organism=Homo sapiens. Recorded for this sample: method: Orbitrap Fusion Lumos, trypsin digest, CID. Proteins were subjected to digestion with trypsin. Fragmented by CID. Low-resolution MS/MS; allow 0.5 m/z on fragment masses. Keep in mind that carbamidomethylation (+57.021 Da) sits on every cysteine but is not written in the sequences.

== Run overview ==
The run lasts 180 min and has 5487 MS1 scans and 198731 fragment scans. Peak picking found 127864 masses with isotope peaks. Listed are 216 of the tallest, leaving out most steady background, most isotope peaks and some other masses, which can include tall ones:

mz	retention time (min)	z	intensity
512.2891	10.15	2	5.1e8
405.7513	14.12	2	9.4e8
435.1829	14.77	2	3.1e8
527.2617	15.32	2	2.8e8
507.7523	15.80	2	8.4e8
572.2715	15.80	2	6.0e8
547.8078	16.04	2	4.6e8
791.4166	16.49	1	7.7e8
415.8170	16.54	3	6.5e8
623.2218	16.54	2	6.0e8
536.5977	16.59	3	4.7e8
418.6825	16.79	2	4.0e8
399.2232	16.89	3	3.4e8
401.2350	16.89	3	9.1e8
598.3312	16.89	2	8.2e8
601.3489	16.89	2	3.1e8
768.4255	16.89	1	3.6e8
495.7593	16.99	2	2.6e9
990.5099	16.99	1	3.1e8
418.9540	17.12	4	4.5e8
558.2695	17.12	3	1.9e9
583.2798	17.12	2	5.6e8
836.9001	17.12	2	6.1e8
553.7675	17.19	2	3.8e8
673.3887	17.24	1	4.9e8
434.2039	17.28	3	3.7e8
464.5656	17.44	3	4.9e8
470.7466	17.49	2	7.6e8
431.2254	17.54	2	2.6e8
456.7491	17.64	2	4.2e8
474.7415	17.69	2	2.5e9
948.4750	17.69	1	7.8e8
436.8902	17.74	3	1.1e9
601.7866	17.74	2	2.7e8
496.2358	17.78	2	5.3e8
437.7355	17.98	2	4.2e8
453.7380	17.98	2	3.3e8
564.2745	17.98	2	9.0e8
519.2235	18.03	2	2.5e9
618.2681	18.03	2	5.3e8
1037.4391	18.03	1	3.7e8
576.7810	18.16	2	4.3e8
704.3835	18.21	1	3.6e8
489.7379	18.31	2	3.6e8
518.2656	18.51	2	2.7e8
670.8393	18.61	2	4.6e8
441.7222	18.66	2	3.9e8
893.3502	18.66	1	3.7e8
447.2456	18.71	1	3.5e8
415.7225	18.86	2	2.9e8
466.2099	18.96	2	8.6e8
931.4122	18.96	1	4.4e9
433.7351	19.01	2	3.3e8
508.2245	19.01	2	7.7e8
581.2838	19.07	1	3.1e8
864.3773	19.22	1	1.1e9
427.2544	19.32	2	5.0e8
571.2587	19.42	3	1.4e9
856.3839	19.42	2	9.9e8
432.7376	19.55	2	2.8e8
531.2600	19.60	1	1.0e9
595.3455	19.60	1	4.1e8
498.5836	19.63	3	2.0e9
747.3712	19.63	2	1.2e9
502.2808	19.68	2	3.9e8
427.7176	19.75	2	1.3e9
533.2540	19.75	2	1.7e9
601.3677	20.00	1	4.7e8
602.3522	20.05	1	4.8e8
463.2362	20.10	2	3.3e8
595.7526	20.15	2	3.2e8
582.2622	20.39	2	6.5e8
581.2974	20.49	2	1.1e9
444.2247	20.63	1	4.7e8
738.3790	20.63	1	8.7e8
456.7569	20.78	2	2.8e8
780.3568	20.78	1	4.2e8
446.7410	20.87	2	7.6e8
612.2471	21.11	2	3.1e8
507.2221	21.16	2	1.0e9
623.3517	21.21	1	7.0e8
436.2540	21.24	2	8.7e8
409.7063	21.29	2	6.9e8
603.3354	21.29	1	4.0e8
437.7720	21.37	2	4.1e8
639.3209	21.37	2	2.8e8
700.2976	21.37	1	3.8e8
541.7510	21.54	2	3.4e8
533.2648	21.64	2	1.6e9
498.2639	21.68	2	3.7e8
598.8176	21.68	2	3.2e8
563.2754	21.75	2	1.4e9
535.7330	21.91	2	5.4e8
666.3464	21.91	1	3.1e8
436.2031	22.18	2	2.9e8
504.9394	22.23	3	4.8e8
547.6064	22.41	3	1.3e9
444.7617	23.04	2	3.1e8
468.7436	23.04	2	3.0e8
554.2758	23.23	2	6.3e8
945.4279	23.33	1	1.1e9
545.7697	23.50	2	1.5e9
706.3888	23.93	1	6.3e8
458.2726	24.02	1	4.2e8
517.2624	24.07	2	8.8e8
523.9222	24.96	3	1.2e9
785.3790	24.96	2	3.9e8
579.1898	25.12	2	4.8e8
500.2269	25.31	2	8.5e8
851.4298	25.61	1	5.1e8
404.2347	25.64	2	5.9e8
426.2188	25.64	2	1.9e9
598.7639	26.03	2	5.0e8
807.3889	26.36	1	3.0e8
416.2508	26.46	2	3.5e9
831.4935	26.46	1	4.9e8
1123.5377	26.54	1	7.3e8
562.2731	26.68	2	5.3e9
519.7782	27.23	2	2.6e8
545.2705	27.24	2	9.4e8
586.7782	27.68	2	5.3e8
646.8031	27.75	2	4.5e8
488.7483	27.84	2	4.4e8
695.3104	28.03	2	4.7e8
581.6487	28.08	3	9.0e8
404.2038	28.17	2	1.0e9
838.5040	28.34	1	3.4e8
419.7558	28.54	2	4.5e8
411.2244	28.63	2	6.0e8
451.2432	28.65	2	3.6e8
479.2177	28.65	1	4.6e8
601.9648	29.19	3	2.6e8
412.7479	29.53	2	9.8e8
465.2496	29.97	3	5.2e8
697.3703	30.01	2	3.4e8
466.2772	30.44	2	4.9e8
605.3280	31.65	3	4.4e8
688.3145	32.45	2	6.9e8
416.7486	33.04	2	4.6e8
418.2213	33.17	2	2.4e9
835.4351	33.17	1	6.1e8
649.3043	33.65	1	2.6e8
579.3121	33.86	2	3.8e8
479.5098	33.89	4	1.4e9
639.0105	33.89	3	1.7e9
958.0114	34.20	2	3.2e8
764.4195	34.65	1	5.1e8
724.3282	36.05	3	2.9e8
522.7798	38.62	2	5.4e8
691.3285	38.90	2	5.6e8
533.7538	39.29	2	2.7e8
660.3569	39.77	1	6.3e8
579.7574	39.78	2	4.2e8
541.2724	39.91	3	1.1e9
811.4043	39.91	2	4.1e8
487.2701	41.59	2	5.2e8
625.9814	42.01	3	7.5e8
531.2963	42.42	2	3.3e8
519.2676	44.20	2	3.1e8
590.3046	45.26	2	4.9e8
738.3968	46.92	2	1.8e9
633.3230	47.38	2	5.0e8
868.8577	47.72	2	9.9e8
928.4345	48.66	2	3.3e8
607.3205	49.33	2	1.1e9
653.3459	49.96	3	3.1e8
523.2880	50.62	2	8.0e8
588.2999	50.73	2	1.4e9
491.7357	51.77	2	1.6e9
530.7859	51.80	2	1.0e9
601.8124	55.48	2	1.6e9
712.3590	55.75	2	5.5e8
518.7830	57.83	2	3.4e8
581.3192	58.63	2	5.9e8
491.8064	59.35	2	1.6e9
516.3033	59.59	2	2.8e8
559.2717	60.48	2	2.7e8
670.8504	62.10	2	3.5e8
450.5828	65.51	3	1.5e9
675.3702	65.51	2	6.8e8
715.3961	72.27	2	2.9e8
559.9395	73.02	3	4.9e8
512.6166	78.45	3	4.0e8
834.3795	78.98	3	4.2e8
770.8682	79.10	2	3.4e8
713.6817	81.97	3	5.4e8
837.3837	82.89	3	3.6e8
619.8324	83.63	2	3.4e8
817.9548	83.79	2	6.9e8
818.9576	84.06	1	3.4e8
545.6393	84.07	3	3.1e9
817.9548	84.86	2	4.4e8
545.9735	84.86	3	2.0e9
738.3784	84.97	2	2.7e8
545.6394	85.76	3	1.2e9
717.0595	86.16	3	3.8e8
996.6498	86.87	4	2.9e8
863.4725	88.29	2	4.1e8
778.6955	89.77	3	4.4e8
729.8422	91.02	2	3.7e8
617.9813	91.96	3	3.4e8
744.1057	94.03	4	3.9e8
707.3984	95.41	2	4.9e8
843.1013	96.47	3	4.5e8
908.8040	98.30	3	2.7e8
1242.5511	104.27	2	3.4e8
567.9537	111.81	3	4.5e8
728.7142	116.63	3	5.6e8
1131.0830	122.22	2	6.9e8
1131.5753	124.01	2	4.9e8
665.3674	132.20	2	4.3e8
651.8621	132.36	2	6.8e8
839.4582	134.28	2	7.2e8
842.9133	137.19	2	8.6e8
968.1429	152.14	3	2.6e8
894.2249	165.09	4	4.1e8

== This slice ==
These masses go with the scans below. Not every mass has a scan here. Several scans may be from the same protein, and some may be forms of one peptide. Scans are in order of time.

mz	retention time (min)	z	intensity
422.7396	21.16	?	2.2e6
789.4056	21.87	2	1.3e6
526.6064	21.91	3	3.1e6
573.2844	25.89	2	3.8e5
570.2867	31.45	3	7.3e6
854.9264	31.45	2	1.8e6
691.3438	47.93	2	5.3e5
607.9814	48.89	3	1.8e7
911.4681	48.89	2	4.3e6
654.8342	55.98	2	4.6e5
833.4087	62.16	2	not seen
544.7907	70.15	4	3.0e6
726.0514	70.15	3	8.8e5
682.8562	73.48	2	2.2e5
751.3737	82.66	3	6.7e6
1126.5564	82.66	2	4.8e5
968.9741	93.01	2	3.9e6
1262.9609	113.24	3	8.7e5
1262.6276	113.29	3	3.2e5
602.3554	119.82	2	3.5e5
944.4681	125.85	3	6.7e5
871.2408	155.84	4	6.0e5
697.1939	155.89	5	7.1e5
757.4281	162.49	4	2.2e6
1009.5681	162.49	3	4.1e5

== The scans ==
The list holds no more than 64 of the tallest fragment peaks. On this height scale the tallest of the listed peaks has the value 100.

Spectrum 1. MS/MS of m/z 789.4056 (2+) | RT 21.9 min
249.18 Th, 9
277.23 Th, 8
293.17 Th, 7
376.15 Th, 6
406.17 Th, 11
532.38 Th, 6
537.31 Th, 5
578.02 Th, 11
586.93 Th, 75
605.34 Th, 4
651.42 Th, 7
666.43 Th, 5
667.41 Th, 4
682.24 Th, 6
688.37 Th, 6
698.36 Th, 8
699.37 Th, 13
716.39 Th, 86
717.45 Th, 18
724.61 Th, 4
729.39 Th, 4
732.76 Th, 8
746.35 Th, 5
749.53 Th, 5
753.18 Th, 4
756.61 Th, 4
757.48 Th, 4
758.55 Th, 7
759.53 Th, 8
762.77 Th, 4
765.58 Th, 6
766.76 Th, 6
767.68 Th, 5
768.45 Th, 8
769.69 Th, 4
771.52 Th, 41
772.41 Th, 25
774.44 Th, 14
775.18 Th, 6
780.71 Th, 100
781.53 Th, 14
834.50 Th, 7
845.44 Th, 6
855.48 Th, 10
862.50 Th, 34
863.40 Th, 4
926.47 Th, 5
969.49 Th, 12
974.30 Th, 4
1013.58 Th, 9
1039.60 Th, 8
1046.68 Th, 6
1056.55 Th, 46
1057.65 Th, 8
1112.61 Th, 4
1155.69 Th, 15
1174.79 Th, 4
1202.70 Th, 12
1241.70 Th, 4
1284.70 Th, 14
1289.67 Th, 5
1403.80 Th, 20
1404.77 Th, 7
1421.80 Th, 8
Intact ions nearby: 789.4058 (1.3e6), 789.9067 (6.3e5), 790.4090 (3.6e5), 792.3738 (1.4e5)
Interpretation: IYEVSNRPSGVSNR
ID confidence: 99%
Marked peaks:
- 780.71: p-H2O(2+)
- 716.39: y7
- 586.93: y11(2+)
- 1056.55: y10-NH3
- 862.50: b7
- 1403.80: b13
- 717.45: y7 13C
- 1155.69: y11-NH3
- 1284.70: y12-NH3
- 699.37: y7-NH3
- 969.49: y9-NH3
- 1202.70: b11
- 578.02: y11-H2O(2+)
- 406.17: b3
- 855.48: y8-NH3
- 249.18: a2
- 1057.65: y10-NH3 13C
- 277.23: b2
- 698.36: y7-H2O
- 651.42: y12(2+)
- 834.50: a7
- 1404.77: b13 13C
- 845.44: b7-NH3
- 532.38: y5
- 1046.68: b9
- 688.37: b6-H2O
- 376.15: y3
- 1289.67: b12
- 537.31: y10(2+)
- 863.40: b7 13C

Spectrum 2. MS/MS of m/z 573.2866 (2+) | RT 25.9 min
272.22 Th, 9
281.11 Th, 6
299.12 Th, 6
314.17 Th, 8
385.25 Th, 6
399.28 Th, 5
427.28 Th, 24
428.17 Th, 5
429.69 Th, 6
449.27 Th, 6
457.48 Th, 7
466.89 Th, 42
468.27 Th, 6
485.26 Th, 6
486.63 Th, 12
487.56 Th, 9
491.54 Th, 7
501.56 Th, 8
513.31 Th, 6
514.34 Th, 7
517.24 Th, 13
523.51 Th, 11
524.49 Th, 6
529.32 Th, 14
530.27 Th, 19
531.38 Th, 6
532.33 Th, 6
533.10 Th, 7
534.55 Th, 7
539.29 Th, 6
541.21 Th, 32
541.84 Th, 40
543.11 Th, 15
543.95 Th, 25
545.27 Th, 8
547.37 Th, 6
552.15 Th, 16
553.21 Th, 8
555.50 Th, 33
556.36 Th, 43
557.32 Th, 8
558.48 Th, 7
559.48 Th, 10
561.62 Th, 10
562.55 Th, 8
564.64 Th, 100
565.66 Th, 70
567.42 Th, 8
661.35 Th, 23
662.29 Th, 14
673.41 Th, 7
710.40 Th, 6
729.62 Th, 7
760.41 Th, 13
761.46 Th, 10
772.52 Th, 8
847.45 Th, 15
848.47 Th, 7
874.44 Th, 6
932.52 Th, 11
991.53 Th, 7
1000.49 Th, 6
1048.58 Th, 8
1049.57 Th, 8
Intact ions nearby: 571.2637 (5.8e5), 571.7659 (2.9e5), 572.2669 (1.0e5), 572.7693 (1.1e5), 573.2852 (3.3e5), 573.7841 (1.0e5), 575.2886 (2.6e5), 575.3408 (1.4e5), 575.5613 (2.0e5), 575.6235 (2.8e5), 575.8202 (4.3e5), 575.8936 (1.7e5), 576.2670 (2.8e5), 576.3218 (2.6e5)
Interpretation: PGGSSVEM[+15.9949]LPR
ID confidence: 99%
Marked peaks:
- 564.64: p-H2O(2+)
- 661.35: y5
- 847.45: y7
- 760.41: y6
- 272.22: y2
- 1048.58: y10
- 991.53: y9
- 848.47: y7 13C
- 514.34: y4-H2O
- 532.33: y4
- 299.12: b4
- 385.25: y3
- 874.44: b9
- 281.11: b4-H2O
- 485.26: b6

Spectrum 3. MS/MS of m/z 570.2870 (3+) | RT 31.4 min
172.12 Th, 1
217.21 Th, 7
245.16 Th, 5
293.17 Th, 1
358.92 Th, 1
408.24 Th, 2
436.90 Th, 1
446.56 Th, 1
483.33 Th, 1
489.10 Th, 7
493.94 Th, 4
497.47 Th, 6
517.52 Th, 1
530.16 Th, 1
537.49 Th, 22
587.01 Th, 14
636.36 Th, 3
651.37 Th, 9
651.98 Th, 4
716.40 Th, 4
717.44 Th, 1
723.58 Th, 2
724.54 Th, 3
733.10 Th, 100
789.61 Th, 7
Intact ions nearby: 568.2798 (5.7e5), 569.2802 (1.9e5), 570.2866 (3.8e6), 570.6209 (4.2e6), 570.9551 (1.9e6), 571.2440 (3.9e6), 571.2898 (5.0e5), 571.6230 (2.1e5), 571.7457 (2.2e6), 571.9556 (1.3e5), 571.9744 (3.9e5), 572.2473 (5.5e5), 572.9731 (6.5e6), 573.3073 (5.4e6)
Compared with scan 1, this peptide measures about 131.04 Da heavier. Shared peaks include scan 1's y7, y10(2+), y11(2+) and y12(2+). Moved by the same mass: that scan's b2 to 408.24 (b3 here).
Interpretation: MIYEVSNRPSGVSNR
ID confidence: 99%
Marked peaks:
- 733.10: y13(2+)
- 537.49: y10(2+)
- 587.01: y11(2+)
- 651.37: y12(2+)
- 217.21: a2
- 789.61: y14(2+)
- 497.47: b8(2+)
- 245.16: b2
- 493.94: y9(2+)
- 716.40: y7
- 636.36: b5
- 408.24: b3
- 717.44: y7 13C

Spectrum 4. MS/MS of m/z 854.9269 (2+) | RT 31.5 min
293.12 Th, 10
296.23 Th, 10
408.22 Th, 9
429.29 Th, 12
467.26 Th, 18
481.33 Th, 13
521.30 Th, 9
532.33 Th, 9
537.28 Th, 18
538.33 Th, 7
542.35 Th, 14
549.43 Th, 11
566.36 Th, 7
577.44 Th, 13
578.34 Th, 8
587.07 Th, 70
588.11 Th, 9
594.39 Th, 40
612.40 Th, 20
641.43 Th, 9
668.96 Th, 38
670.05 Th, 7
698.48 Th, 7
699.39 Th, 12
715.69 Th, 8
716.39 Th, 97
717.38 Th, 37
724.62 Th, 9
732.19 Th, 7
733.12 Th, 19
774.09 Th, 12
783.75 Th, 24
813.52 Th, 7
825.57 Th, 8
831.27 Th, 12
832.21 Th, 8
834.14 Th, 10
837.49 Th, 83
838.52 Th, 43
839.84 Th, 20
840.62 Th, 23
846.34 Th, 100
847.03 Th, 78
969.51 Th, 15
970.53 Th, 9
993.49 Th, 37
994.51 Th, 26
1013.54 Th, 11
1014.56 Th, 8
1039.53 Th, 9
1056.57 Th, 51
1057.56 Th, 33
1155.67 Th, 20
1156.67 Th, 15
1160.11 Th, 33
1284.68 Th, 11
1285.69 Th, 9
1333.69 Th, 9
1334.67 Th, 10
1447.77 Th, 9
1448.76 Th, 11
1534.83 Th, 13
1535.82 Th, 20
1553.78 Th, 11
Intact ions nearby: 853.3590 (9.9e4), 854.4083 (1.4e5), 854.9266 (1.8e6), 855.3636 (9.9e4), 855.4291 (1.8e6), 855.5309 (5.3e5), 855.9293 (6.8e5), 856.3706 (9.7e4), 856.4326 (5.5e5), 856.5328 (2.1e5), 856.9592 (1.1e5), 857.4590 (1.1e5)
Same neutral mass as scan 3, in a different charge state and at about the same time. The peaks in common include that scan's b3, y7, y11(2+) and y13(2+).
Interpretation: MIYEVSNRPSGVSNR
ID confidence: 99%
Marked peaks:
- 846.34: p-H2O(2+)
- 716.39: y7
- 837.49: b7
- 587.07: y11(2+)
- 1056.57: y10-NH3
- 838.52: b7 13C
- 993.49: b8
- 717.38: y7 13C
- 1057.56: y10-NH3 13C
- 994.51: b8 13C
- 1155.67: y11-NH3
- 733.12: y13(2+)
- 537.28: b4
- 969.51: y9-NH3
- 1156.67: y11-NH3 13C
- 1534.83: b14
- 699.39: y7-NH3
- 1284.68: y12-NH3
- 1285.69: y12-NH3 13C
- 1447.77: y13-NH3
- 408.22: b3
- 970.53: y9-NH3 13C
- 532.33: y5
- 1333.69: b12
- 538.33: b4 13C
- 698.48: y7-H2O

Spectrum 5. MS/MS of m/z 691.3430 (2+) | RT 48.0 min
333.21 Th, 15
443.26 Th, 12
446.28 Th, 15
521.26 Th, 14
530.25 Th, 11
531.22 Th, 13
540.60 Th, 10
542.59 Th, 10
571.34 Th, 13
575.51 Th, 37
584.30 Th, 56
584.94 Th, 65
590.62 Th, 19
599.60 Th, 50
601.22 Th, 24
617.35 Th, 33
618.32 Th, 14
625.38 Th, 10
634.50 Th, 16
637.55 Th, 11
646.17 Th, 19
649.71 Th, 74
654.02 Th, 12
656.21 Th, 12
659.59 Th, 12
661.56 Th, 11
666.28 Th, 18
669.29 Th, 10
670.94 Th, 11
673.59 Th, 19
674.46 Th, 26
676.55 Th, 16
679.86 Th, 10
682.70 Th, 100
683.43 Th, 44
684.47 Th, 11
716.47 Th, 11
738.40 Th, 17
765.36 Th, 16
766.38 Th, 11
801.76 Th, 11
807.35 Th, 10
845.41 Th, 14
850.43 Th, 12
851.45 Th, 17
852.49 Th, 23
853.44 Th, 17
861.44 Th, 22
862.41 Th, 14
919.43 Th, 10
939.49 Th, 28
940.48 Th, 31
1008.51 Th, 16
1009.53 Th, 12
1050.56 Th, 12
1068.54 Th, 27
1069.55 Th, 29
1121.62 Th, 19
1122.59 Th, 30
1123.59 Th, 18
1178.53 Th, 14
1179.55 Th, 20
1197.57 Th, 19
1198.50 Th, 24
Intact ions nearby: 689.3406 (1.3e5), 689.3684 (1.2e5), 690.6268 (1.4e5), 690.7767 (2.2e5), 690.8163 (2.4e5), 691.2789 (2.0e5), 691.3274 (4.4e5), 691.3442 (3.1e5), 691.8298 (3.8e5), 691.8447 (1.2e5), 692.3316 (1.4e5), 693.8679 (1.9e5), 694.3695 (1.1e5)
Interpretation: LM[+15.9949]IYEVSNRPSG
ID confidence: 99%
Marked peaks:
- 682.70: p-H2O(2+)
- 617.35: y6
- 1122.59: b9
- 852.49: b7
- 1121.62: y10
- 666.28: b5
- 1123.59: b9 13C
- 765.36: b6
- 1008.51: y9
- 845.41: y8
- 618.32: y6 13C
- 1009.53: y9 13C
- 530.25: y5
- 716.47: y7

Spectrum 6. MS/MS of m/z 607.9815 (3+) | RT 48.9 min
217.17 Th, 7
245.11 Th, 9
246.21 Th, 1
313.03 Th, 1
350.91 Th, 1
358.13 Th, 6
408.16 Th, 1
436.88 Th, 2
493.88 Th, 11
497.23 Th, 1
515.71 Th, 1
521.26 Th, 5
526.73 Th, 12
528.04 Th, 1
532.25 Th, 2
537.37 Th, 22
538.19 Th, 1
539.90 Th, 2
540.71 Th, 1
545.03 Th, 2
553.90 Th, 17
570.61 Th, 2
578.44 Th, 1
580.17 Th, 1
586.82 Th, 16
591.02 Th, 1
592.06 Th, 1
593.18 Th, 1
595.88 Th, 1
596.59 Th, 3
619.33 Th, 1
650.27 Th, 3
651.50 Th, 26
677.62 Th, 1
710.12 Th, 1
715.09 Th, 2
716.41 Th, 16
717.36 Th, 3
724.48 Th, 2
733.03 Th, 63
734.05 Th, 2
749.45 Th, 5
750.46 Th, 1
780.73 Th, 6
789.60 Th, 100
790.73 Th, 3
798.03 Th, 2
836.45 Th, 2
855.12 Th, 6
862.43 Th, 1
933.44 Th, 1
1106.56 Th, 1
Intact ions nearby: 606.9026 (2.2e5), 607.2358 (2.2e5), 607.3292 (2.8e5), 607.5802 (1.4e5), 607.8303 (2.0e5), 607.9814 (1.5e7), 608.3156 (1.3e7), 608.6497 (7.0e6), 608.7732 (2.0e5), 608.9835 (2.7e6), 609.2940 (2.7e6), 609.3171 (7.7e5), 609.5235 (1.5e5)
Compared with scan 4, this peptide measures about 113.08 Da heavier. The peaks in common include scan 4's y7, y11(2+) and y13(2+). Moved by the same mass: that scan's b3 to 521.26 (b4 here), b4 to 650.27 (b5 here), b8 to 1106.56 (b9 here).
Interpretation: LMIYEVSNRPSGVSNR
ID confidence: 99%
Marked peaks:
- 789.60: y14(2+)
- 733.03: y13(2+)
- 651.50: y12(2+)
- 537.37: y10(2+)
- 553.90: b9(2+)
- 586.82: y11(2+)
- 716.41: y7
- 526.73: y14(3+)
- 493.88: y9(2+)
- 245.11: b2
- 217.17: a2
- 855.12: y15(2+)
- 521.26: b4
- 749.45: b6
- 650.27: b5
- 717.36: y7 13C
- 436.88: y8(2+)
- 836.45: b7
- 570.61: y15(3+)
- 1106.56: b9
- 750.46: b6 13C

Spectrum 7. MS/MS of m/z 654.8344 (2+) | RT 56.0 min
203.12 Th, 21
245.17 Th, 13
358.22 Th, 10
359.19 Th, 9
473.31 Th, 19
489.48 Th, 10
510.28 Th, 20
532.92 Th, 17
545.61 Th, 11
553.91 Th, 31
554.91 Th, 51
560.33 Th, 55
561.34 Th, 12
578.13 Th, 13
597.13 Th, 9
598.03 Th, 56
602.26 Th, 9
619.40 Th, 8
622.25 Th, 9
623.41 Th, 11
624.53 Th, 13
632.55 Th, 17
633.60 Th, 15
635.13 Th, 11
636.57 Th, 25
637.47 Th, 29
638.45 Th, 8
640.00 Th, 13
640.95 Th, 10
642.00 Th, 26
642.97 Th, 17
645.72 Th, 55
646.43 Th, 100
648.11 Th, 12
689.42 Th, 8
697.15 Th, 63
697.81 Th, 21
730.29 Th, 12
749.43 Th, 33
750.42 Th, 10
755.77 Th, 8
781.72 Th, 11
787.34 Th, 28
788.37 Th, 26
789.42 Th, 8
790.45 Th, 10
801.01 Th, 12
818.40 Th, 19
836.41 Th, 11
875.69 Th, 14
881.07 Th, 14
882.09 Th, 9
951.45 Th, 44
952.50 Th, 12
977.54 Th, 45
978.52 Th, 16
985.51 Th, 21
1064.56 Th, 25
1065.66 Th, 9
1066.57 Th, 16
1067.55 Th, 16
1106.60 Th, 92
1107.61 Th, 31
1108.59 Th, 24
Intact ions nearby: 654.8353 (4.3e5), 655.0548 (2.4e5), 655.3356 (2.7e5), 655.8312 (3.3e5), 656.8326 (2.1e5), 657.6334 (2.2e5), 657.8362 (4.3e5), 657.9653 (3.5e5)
Against scan 6, this peptide measures about 513.27 Da lighter. Recurring here: that scan's b2, b6, b7, b9 and b9(2+). Shifted by that mass, divided by the ion's charge: that scan's y7 to 203.12 (y2 here), y14(2+) to 532.92 (y9(2+) here).
Interpretation: LMIYEVSNRPS
ID confidence: 99%
Marked peaks:
- 1106.60: b9
- 645.72: p-H2O(2+)
- 560.33: y5
- 951.45: y8
- 749.43: b6
- 1107.61: b9 13C
- 553.91: b9(2+)
- 788.37: y7
- 1064.56: y9
- 203.12: y2
- 473.31: y4
- 818.40: b7-H2O
- 532.92: y9(2+)
- 245.17: b2
- 952.50: y8 13C
- 561.34: y5 13C
- 836.41: b7
- 750.42: b6 13C
- 358.22: b3
- 359.19: y3
- 1065.66: y9 13C
- 789.42: y7 13C

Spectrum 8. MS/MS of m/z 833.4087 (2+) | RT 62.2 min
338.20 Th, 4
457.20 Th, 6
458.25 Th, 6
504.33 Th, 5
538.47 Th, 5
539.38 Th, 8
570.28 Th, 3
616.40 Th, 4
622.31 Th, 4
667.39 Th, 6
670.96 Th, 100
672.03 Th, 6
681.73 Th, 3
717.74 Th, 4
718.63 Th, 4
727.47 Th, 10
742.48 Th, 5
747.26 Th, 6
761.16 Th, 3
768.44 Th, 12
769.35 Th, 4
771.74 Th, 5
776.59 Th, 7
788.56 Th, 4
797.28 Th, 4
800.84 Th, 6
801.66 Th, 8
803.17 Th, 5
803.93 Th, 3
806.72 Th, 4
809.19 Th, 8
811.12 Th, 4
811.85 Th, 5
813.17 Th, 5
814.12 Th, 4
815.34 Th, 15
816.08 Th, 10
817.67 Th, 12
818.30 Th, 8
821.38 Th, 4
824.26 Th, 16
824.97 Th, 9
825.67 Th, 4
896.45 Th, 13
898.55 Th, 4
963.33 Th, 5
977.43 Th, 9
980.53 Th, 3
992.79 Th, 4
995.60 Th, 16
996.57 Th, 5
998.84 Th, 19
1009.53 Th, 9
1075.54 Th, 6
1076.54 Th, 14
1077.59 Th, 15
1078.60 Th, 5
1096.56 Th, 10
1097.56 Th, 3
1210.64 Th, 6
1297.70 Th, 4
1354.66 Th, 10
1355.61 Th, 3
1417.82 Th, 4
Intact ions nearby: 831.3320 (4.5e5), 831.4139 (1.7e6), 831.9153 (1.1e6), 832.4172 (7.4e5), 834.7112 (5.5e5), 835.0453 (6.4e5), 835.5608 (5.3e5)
Interpretation: PDVGSNSLQTYELSR
ID confidence: 99%
Marked peaks:
- 824.26: p-H2O(2+)
- 896.45: y7
- 768.44: y6
- 1096.56: y9
- 727.47: y13(2+)
- 1354.66: y12
- 1009.53: y8
- 1210.64: y10
- 667.39: y5
- 504.33: y4
- 1297.70: y11
- 898.55: b9
- 769.35: y6 13C
- 1097.56: y9 13C
- 1355.61: y12 13C
- 570.28: b6

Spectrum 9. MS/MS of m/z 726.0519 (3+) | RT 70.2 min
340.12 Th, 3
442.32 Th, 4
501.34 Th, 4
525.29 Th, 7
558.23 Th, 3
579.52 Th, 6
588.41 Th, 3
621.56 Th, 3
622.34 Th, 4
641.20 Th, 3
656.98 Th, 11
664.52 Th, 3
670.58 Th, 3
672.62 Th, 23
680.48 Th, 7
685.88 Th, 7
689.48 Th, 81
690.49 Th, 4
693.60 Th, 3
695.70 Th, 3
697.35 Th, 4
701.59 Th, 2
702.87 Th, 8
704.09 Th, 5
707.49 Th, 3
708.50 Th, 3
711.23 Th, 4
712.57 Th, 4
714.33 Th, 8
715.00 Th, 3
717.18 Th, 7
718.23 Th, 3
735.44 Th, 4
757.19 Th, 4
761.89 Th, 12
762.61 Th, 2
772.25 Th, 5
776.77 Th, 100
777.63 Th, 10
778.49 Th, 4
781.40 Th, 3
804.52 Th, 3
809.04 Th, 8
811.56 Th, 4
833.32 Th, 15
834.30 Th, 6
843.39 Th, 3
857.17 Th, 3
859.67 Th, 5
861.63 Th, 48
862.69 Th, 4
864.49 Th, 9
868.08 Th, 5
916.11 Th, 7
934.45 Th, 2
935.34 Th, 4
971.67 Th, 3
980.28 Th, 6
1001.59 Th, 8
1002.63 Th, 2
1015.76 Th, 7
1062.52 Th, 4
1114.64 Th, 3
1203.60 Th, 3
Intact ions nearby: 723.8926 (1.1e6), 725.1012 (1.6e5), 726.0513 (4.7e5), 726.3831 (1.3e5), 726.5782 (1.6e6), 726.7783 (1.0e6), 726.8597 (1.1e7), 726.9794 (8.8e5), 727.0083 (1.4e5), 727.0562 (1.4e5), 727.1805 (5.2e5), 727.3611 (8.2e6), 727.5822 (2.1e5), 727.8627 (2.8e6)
Interpretation: GRLDFEDTKLHEIYIQAK
ID confidence: 99%
Marked peaks:
- 672.62: y11(2+)
- 833.32: b7
- 656.98: b11(2+)
- 864.49: y7
- 1001.59: y8
- 834.30: b7 13C
- 868.08: y14(2+)
- 622.34: y5
- 1062.52: b9
- 735.44: y6
- 588.41: b10(2+)
- 1114.64: y9
- 1002.63: y8 13C
- 934.45: b8

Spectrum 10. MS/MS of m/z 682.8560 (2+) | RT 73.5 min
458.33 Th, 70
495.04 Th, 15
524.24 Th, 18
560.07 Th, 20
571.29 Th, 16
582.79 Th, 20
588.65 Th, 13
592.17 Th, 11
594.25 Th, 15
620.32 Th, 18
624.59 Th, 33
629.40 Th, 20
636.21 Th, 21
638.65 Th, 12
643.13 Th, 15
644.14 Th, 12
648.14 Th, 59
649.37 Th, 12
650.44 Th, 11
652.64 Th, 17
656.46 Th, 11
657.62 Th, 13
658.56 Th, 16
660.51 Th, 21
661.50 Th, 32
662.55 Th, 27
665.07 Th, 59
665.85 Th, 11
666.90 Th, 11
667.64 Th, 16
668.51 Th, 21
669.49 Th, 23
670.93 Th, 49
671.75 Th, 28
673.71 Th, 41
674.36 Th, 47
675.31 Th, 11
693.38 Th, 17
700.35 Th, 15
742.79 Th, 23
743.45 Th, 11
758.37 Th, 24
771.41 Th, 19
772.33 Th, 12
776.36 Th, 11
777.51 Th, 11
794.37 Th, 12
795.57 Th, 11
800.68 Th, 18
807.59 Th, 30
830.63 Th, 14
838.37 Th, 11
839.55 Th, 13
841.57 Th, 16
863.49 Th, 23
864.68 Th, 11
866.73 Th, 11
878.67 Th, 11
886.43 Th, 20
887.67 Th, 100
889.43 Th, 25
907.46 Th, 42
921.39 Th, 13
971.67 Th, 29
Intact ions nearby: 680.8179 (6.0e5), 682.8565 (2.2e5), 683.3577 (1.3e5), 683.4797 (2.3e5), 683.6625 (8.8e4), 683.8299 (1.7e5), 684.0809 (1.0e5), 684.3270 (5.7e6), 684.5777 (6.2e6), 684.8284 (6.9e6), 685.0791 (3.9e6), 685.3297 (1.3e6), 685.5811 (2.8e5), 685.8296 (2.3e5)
Interpretation: SLTAEYEIPSVR
ID confidence: 90%
Marked peaks:
- 458.33: y4
- 907.46: b8
- 673.71: p-H2O(2+)
- 889.43: b8-H2O
- 863.49: y7
- 571.29: y5
- 700.35: y6
- 794.37: b7
- 864.68: y7 13C
- 776.36: b7-H2O

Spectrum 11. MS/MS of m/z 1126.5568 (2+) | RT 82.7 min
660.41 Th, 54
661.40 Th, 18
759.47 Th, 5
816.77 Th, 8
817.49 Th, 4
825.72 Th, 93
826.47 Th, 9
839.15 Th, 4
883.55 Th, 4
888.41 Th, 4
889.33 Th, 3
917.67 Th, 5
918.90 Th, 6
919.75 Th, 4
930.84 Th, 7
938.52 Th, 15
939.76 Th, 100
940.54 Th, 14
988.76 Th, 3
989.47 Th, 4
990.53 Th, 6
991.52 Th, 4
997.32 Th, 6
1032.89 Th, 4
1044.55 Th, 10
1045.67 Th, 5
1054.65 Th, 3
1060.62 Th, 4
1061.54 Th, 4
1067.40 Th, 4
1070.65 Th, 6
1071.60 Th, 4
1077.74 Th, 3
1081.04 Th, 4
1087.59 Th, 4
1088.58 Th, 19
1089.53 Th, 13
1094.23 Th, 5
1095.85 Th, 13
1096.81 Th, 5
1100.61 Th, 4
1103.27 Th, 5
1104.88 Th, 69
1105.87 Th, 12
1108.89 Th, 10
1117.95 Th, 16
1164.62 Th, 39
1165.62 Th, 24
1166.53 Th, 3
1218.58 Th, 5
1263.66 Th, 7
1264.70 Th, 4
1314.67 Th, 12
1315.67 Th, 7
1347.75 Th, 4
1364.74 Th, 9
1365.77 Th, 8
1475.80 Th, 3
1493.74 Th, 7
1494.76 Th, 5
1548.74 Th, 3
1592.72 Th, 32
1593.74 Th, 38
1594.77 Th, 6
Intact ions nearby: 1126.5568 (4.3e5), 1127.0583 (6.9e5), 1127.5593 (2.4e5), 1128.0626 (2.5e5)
Interpretation: TSADLDRETVPEYN[+0.9840]LSITAR
ID confidence: 98%
Marked peaks:
- 939.76: y16(2+)
- 825.72: y14(2+)
- 660.41: y6
- 1164.62: y10
- 1593.74: b14 13C
- 1592.72: b14
- 1165.62: y10 13C
- 1088.58: b10
- 661.40: y6 13C
- 938.52: y8
- 1089.53: b10 13C
- 1314.67: b12
- 1364.74: y12
- 1365.77: y12 13C
- 1315.67: b12 13C
- 1263.66: y11
- 1493.74: y13
- 1070.65: b10-H2O
- 1494.76: y13 13C
- 759.47: b7
- 888.41: b8
- 989.47: b9
- 1264.70: y11 13C
- 1347.75: y12-NH3
- 1475.80: y13-H2O

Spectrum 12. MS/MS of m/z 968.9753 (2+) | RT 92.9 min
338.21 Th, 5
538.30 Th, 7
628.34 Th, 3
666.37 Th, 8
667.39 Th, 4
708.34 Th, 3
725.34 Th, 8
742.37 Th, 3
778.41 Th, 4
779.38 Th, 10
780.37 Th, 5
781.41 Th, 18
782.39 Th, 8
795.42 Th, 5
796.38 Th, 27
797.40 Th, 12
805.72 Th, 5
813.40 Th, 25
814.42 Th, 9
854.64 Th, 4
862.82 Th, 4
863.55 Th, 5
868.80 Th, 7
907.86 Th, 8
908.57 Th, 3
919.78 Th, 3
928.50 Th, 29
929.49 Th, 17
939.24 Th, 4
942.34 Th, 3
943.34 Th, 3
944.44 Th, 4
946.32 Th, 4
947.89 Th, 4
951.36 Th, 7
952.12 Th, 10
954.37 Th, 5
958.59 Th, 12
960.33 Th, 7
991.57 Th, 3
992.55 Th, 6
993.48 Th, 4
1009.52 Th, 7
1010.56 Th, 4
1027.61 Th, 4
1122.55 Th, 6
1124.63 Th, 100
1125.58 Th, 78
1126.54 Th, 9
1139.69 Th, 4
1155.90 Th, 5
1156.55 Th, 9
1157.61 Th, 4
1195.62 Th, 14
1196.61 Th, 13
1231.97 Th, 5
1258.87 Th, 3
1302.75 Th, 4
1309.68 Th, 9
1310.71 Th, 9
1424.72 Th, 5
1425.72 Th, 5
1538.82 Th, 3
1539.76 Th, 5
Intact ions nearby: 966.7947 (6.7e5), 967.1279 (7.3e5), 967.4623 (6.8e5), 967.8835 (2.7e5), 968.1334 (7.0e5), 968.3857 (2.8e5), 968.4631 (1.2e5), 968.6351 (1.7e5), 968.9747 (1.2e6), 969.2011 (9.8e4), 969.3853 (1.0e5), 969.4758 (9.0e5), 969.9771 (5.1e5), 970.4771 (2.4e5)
Interpretation: VLDANDNAPVFN[+0.9840]QSLYR
ID confidence: 70%
Runners-up: VLDANDNAPVFNQ[+0.9840]SLYR - 30%
The peaks do not settle the modification site.
Marked peaks for the leading candidate:
- 1124.63: y9
- 1125.58: y9 13C
- 928.50: y7
- 796.38: b8-NH3
- 813.40: b8
- 781.41: y6
- 929.49: y7 13C
- 1195.62: y10
- 797.40: b8-NH3 13C
- 814.42: b8 13C
- 1156.55: b11
- 1310.71: y11 13C
- 1309.68: y11
- 666.37: y5
- 782.39: y6 13C
- 725.34: b7-NH3
- 538.30: y4
- 992.55: b10-NH3
- 795.42: b8-H2O
- 1425.72: y12 13C
- 1424.72: y12
- 338.21: y2
- 1157.61: b11 13C
- 1139.69: b11-NH3
- 667.39: y5 13C
- 993.48: b10-NH3 13C
- 1027.61: y8
- 628.34: b6
- 1538.82: y13
- 742.37: b7
- 991.57: b10-H2O

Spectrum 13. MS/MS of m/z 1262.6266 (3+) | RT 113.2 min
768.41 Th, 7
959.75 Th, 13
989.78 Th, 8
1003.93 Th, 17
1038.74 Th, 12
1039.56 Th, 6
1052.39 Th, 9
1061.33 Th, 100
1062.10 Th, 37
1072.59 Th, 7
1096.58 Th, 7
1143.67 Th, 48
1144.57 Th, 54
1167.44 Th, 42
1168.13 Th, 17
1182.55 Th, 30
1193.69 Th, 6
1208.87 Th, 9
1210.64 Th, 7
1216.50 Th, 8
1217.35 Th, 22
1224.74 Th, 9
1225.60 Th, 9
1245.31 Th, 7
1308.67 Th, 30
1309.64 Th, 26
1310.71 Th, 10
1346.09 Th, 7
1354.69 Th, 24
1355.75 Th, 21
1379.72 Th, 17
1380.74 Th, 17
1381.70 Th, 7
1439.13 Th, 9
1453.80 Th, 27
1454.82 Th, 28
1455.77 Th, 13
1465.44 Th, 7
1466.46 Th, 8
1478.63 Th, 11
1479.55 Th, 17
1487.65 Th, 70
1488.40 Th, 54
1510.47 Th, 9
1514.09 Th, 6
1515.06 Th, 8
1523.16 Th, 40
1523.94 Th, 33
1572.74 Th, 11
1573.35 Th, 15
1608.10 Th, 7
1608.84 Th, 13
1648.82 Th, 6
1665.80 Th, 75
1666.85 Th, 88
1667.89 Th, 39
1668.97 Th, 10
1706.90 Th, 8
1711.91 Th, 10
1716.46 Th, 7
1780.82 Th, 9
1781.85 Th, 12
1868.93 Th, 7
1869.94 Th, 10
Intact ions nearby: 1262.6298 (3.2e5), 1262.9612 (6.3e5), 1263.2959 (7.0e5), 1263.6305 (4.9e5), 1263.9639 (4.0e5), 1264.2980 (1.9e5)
Against scan 8, this peptide measures about 2120.06 Da heavier. The peaks in common include that scan's y6, y9, y10 and y12.
Interpretation: LEISEAVAPGTRFPLESAHDPDVGSNSLQTYELSR
ID confidence: 90%
Marked peaks:
- 1061.33: b20(2+)
- 1666.85: y15 13C
- 1665.80: y15
- 1487.65: y27(2+)
- 1144.57: y32(3+)
- 1167.44: b22(2+)
- 1523.16: y28(2+)
- 1454.82: y13 13C
- 1453.80: y13
- 1354.69: y12
- 1355.75: y12 13C
- 1003.93: b19(2+)
- 959.75: y17(2+) or y26(3+)
- 1038.74: y19(2+)
- 1572.74: y29(2+)
- 1869.94: b18 13C
- 1439.13: y26(2+)
- 1224.74: b12
- 1780.82: y16
- 1216.50: b23(2+)
- 1210.64: y10
- 1868.93: b18
- 1245.31: b24(2+)
- 1608.10: y30(2+)
- 1072.59: y30(3+)
- 1346.09: b26(2+)
- 768.41: y6
- 1096.58: y9
- 1193.69: y10-NH3
- 1648.82: y15-NH3

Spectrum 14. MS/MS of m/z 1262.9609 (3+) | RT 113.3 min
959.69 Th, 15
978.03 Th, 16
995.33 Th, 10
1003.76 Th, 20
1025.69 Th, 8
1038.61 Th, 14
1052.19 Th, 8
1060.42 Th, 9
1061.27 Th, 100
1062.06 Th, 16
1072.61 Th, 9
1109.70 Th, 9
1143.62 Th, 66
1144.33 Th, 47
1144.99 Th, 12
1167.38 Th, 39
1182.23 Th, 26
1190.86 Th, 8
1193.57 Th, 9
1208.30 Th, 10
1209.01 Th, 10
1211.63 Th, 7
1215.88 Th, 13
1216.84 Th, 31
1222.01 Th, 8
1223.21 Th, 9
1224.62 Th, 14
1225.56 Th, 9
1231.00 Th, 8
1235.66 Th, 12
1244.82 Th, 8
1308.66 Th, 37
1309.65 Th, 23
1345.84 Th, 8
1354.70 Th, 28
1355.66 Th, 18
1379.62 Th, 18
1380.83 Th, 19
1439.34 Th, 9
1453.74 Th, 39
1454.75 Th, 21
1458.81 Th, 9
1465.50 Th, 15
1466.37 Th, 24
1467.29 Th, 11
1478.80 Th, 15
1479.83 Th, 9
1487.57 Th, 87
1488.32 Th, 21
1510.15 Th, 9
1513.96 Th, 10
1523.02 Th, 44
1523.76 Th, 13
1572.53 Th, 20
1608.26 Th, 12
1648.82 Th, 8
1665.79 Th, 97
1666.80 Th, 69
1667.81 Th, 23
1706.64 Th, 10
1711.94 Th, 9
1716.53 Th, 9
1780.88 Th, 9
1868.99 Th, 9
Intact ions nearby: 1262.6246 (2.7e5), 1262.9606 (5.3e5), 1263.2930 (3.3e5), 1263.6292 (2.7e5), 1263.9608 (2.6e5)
Interpretation: LEISEAVAPGTRFPLESAHDPDVGSNSLQTYELSR with an M+1 precursor
ID confidence: 65%
Runners-up: LEISEAVAPGTRFPLESAHDPDVGSN[+0.9840]SLQTYELSR - 20%; LEISEAVAPGTRFPLESAHDPDVGSNSLQ[+0.9840]TYELSR - 10%
The extra dalton could be deamidation or an isotope peak.
Marked peaks for the leading candidate:
- 1061.27: b20(2+)
- 1665.79: y15
- 1487.57: y27(2+)
- 1666.80: y15 13C
- 1144.33: y32(3+)
- 1523.02: y28(2+)
- 1167.38: b22(2+)
- 1453.74: y13
- 1216.84: b23(2+)
- 1354.70: y12
- 1182.23: y33(3+)
- 1454.75: y13 13C
- 1572.53: y29(2+)
- 1003.76: b19(2+)
- 1355.66: y12 13C
- 959.69: y17(2+) or y26(3+)
- 1038.61: y19(2+)
- 1224.62: b12
- 1608.26: y30(2+)
- 1706.64: b32(2+)
- 995.33: y18(2+) or b19-NH3(2+)
- 1780.88: y16
- 1225.56: b12 13C
- 1193.57: y10-NH3
- 1868.99: b18
- 1109.70: b21(2+)
- 1510.15: b29(2+)
- 1052.19: b20-H2O(2+)
- 1345.84: b26(2+)
- 1648.82: y15-NH3

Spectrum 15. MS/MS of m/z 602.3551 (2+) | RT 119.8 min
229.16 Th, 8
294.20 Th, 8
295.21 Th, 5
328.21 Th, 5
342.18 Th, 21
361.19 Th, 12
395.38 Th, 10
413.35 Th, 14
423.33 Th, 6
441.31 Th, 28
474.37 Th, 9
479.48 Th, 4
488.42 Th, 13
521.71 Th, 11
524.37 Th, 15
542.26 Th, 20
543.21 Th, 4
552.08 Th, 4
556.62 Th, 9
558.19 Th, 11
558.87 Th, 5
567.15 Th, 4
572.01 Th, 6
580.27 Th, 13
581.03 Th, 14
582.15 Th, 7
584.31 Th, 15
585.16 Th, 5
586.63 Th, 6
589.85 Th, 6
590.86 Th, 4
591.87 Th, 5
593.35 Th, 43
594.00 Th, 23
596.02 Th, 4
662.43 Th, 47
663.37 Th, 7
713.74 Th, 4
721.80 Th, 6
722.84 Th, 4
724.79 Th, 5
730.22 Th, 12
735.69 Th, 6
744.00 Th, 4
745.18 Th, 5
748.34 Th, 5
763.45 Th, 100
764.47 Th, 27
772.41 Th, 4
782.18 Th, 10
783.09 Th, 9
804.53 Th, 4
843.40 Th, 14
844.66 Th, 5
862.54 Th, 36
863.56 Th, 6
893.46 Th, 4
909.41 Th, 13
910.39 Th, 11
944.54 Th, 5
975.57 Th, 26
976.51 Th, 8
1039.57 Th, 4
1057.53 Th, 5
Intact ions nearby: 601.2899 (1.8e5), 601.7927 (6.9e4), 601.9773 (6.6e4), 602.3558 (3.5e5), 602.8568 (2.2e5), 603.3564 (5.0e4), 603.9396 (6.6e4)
Interpretation: LDLVTGMLTIK
ID confidence: 99%
Marked peaks:
- 763.45: y7
- 662.43: y6
- 593.35: p-H2O(2+)
- 862.54: y8
- 441.31: b4
- 764.47: y7 13C
- 975.57: y9
- 342.18: b3
- 542.26: b5
- 524.37: b5-H2O
- 843.40: b8
- 413.35: a4
- 488.42: y9(2+)
- 730.22: b7
- 361.19: y3
- 474.37: y4
- 294.20: y5-H2O(2+)
- 229.16: b2
- 976.51: y9 13C
- 663.37: y6 13C
- 863.56: y8 13C
- 423.33: b4-H2O
- 944.54: b9
- 1057.53: b10
- 1039.57: b10-H2O
- 543.21: b5 13C

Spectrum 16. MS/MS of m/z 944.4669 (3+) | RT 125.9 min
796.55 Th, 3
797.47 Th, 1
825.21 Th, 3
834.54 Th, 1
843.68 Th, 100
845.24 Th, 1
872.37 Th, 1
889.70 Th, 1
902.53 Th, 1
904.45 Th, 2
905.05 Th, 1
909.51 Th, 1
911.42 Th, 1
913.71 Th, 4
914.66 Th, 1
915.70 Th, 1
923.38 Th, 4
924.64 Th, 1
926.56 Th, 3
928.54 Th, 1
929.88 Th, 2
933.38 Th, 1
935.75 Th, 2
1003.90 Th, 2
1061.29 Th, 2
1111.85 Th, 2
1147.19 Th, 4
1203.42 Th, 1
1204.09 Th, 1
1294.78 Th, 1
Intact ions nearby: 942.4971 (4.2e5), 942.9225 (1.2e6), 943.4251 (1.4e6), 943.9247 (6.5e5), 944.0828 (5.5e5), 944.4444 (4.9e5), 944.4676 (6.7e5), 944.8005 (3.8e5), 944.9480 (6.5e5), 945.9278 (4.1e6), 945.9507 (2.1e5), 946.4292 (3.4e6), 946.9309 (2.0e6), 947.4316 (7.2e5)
Interpretation: VVQVLATDLDEGPN[+0.9840]GEIIYSFGSHNR
ID confidence: 70%
Runners-up: VVQVLATDLDEGPNGEIIYSFGSHN[+0.9840]R - 15%
The peaks do not settle the modification site.
Marked peaks for the leading candidate:
- 1147.19: y21(2+)
- 825.21: y15(2+)
- 796.55: y14(2+)
- 1111.85: y20(2+)

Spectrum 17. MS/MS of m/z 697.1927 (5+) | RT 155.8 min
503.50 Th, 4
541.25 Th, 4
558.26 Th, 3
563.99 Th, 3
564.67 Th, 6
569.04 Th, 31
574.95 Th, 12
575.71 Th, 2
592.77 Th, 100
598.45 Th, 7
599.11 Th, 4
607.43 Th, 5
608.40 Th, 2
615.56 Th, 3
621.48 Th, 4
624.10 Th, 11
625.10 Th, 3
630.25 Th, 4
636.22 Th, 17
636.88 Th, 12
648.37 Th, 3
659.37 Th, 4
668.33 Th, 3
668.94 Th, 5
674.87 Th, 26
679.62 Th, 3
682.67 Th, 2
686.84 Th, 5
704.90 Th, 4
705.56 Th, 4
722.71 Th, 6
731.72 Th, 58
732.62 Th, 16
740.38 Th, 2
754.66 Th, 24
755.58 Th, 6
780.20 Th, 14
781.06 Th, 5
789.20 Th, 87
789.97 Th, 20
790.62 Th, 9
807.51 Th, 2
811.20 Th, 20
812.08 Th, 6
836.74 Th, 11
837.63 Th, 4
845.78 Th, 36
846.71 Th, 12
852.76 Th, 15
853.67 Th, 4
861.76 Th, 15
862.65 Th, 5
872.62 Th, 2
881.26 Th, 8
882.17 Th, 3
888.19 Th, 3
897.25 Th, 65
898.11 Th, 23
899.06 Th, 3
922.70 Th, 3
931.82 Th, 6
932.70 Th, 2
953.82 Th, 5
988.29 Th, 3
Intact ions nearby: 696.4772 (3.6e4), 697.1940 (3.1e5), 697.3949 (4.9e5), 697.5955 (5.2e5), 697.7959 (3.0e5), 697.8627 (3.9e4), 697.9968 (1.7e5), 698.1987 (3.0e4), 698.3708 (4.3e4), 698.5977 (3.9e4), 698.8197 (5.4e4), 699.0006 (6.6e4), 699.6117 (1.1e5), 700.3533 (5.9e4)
Interpretation: ALDREREPSLQLVLTALDGGTPALSASLPIHIK
ID confidence: 90%
Marked peaks:
- 789.20: y16(2+)
- 897.25: b16(2+)
- 731.72: y15(2+)
- 845.78: y17(2+)
- 754.66: b13(2+)
- 811.20: b14(2+)
- 636.22: b17(3+)
- 861.76: b15(2+)
- 624.10: y12(2+)
- 607.43: y5
- 807.51: y7
- 608.40: y5 13C

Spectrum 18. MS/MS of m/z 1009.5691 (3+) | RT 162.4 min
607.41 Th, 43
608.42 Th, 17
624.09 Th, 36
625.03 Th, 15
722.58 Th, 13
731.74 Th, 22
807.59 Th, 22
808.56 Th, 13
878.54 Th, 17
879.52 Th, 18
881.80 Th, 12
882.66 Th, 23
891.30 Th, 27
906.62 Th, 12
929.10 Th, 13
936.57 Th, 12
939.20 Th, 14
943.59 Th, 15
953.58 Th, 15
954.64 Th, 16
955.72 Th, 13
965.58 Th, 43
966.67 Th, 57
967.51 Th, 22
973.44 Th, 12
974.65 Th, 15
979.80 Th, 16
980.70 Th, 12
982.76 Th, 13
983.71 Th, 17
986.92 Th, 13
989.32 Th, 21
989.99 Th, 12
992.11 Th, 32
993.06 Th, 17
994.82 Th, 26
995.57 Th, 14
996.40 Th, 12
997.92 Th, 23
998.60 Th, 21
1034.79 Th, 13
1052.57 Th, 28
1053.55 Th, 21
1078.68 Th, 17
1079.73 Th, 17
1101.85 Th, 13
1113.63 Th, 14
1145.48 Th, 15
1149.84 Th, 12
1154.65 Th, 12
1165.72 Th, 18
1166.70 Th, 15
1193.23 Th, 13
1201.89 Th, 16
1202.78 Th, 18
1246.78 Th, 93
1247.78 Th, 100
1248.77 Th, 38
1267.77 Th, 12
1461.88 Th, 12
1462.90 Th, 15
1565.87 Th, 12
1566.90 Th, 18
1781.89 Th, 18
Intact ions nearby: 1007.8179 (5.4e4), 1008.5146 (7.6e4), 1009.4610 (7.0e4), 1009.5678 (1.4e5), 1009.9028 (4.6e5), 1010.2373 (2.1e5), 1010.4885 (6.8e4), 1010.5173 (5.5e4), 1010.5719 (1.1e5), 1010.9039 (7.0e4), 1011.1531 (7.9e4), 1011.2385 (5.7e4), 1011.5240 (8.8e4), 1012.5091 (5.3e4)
Against scan 17, the neutral mass is about 455.24 Da lighter. The peaks in common include scan 17's y5, y7, y12(2+) and y15(2+).
Interpretation: EREPSLQLVLTALDGGTPALSASLPIHIK
ID confidence: 90%
Marked peaks:
- 1246.78: y12
- 966.67: y28(3+) or b19-NH3(2+)
- 607.41: y5
- 965.58: y9
- 624.09: y12(2+)
- 1052.57: b9
- 891.30: b17(2+)
- 731.74: y15(2+)
- 807.59: y7
- 1053.55: b9 13C
- 1165.72: b10
- 608.42: y5 13C
- 878.54: y8
- 1078.68: y10
- 1201.89: b24-H2O(2+)
- 1166.70: b10 13C
- 953.58: b8
- 808.56: y7 13C
- 1101.85: b22-H2O(2+)
- 722.58: y15-H2O(2+)
- 1565.87: b14
- 1461.88: y15
- 1149.84: y11 or y23-NH3(2+)

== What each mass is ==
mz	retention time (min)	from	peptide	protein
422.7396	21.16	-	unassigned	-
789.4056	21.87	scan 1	IYEVSNRPSGVSNR	IGLV2-14
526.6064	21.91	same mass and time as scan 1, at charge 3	IYEVSNRPSGVSNR	IGLV2-14
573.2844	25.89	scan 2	PGGSSVEM[+15.9949]LPR	PCDHGC3
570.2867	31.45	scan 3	MIYEVSNRPSGVSNR	IGLV2-14
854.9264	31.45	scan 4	MIYEVSNRPSGVSNR	IGLV2-14
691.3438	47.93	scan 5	LM[+15.9949]IYEVSNRPSG	IGLV2-14 (or a close relative)
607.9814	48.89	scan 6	LMIYEVSNRPSGVSNR	IGLV2-14
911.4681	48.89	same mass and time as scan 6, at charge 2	LMIYEVSNRPSGVSNR	IGLV2-14
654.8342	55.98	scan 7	LMIYEVSNRPS	IGLV2-14 (or a close relative)
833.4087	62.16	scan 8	PDVGSNSLQTYELSR	PCDHGC3
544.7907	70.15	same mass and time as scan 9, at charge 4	GRLDFEDTKLHEIYIQAK	PCDHGC3
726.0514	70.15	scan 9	GRLDFEDTKLHEIYIQAK	PCDHGC3
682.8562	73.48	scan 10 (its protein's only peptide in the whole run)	SLTAEYEIPSVR	FCRL1 (rests on one peptide)
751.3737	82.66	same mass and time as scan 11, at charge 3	TSADLDRETVPEYN[+0.9840]LSITAR	PCDHGC3
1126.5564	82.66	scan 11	TSADLDRETVPEYN[+0.9840]LSITAR	PCDHGC3
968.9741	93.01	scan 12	VLDANDNAPVFN[+0.9840]QSLYR (site uncertain)	PCDHGC3
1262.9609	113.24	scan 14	LEISEAVAPGTRFPLESAHDPDVGSNSLQTYELSR with an M+1 precursor (uncertain)	PCDHGC3
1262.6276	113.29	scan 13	LEISEAVAPGTRFPLESAHDPDVGSNSLQTYELSR	PCDHGC3
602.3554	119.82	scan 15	LDLVTGMLTIK	PCDHGC3
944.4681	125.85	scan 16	VVQVLATDLDEGPN[+0.9840]GEIIYSFGSHNR (site uncertain)	PCDHGC3
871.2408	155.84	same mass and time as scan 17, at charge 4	ALDREREPSLQLVLTALDGGTPALSASLPIHIK	PCDHGC3
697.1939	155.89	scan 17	ALDREREPSLQLVLTALDGGTPALSASLPIHIK	PCDHGC3
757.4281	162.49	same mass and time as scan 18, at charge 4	EREPSLQLVLTALDGGTPALSASLPIHIK	PCDHGC3
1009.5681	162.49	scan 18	EREPSLQLVLTALDGGTPALSASLPIHIK	PCDHGC3

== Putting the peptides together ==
- Scans 1, 3, 4, 5, 6 and 7: 5 peptides of Immunoglobulin lambda variable 2-14 (IGLV2-14, P01704). These scans cover residues 67-82 of its 120 residues. 2 of the peptides could also come from a close relative.
- Scans 2, 8, 9, 11, 12, 13, 14, 15, 16, 17 and 18: 10 peptides of Protocadherin gamma-C3 (PCDHGC3, Q9UN70). These scans cover residues 142-176, 201-250, 263-288, 297-325, 411-430 and 572-582 of its 934 residues.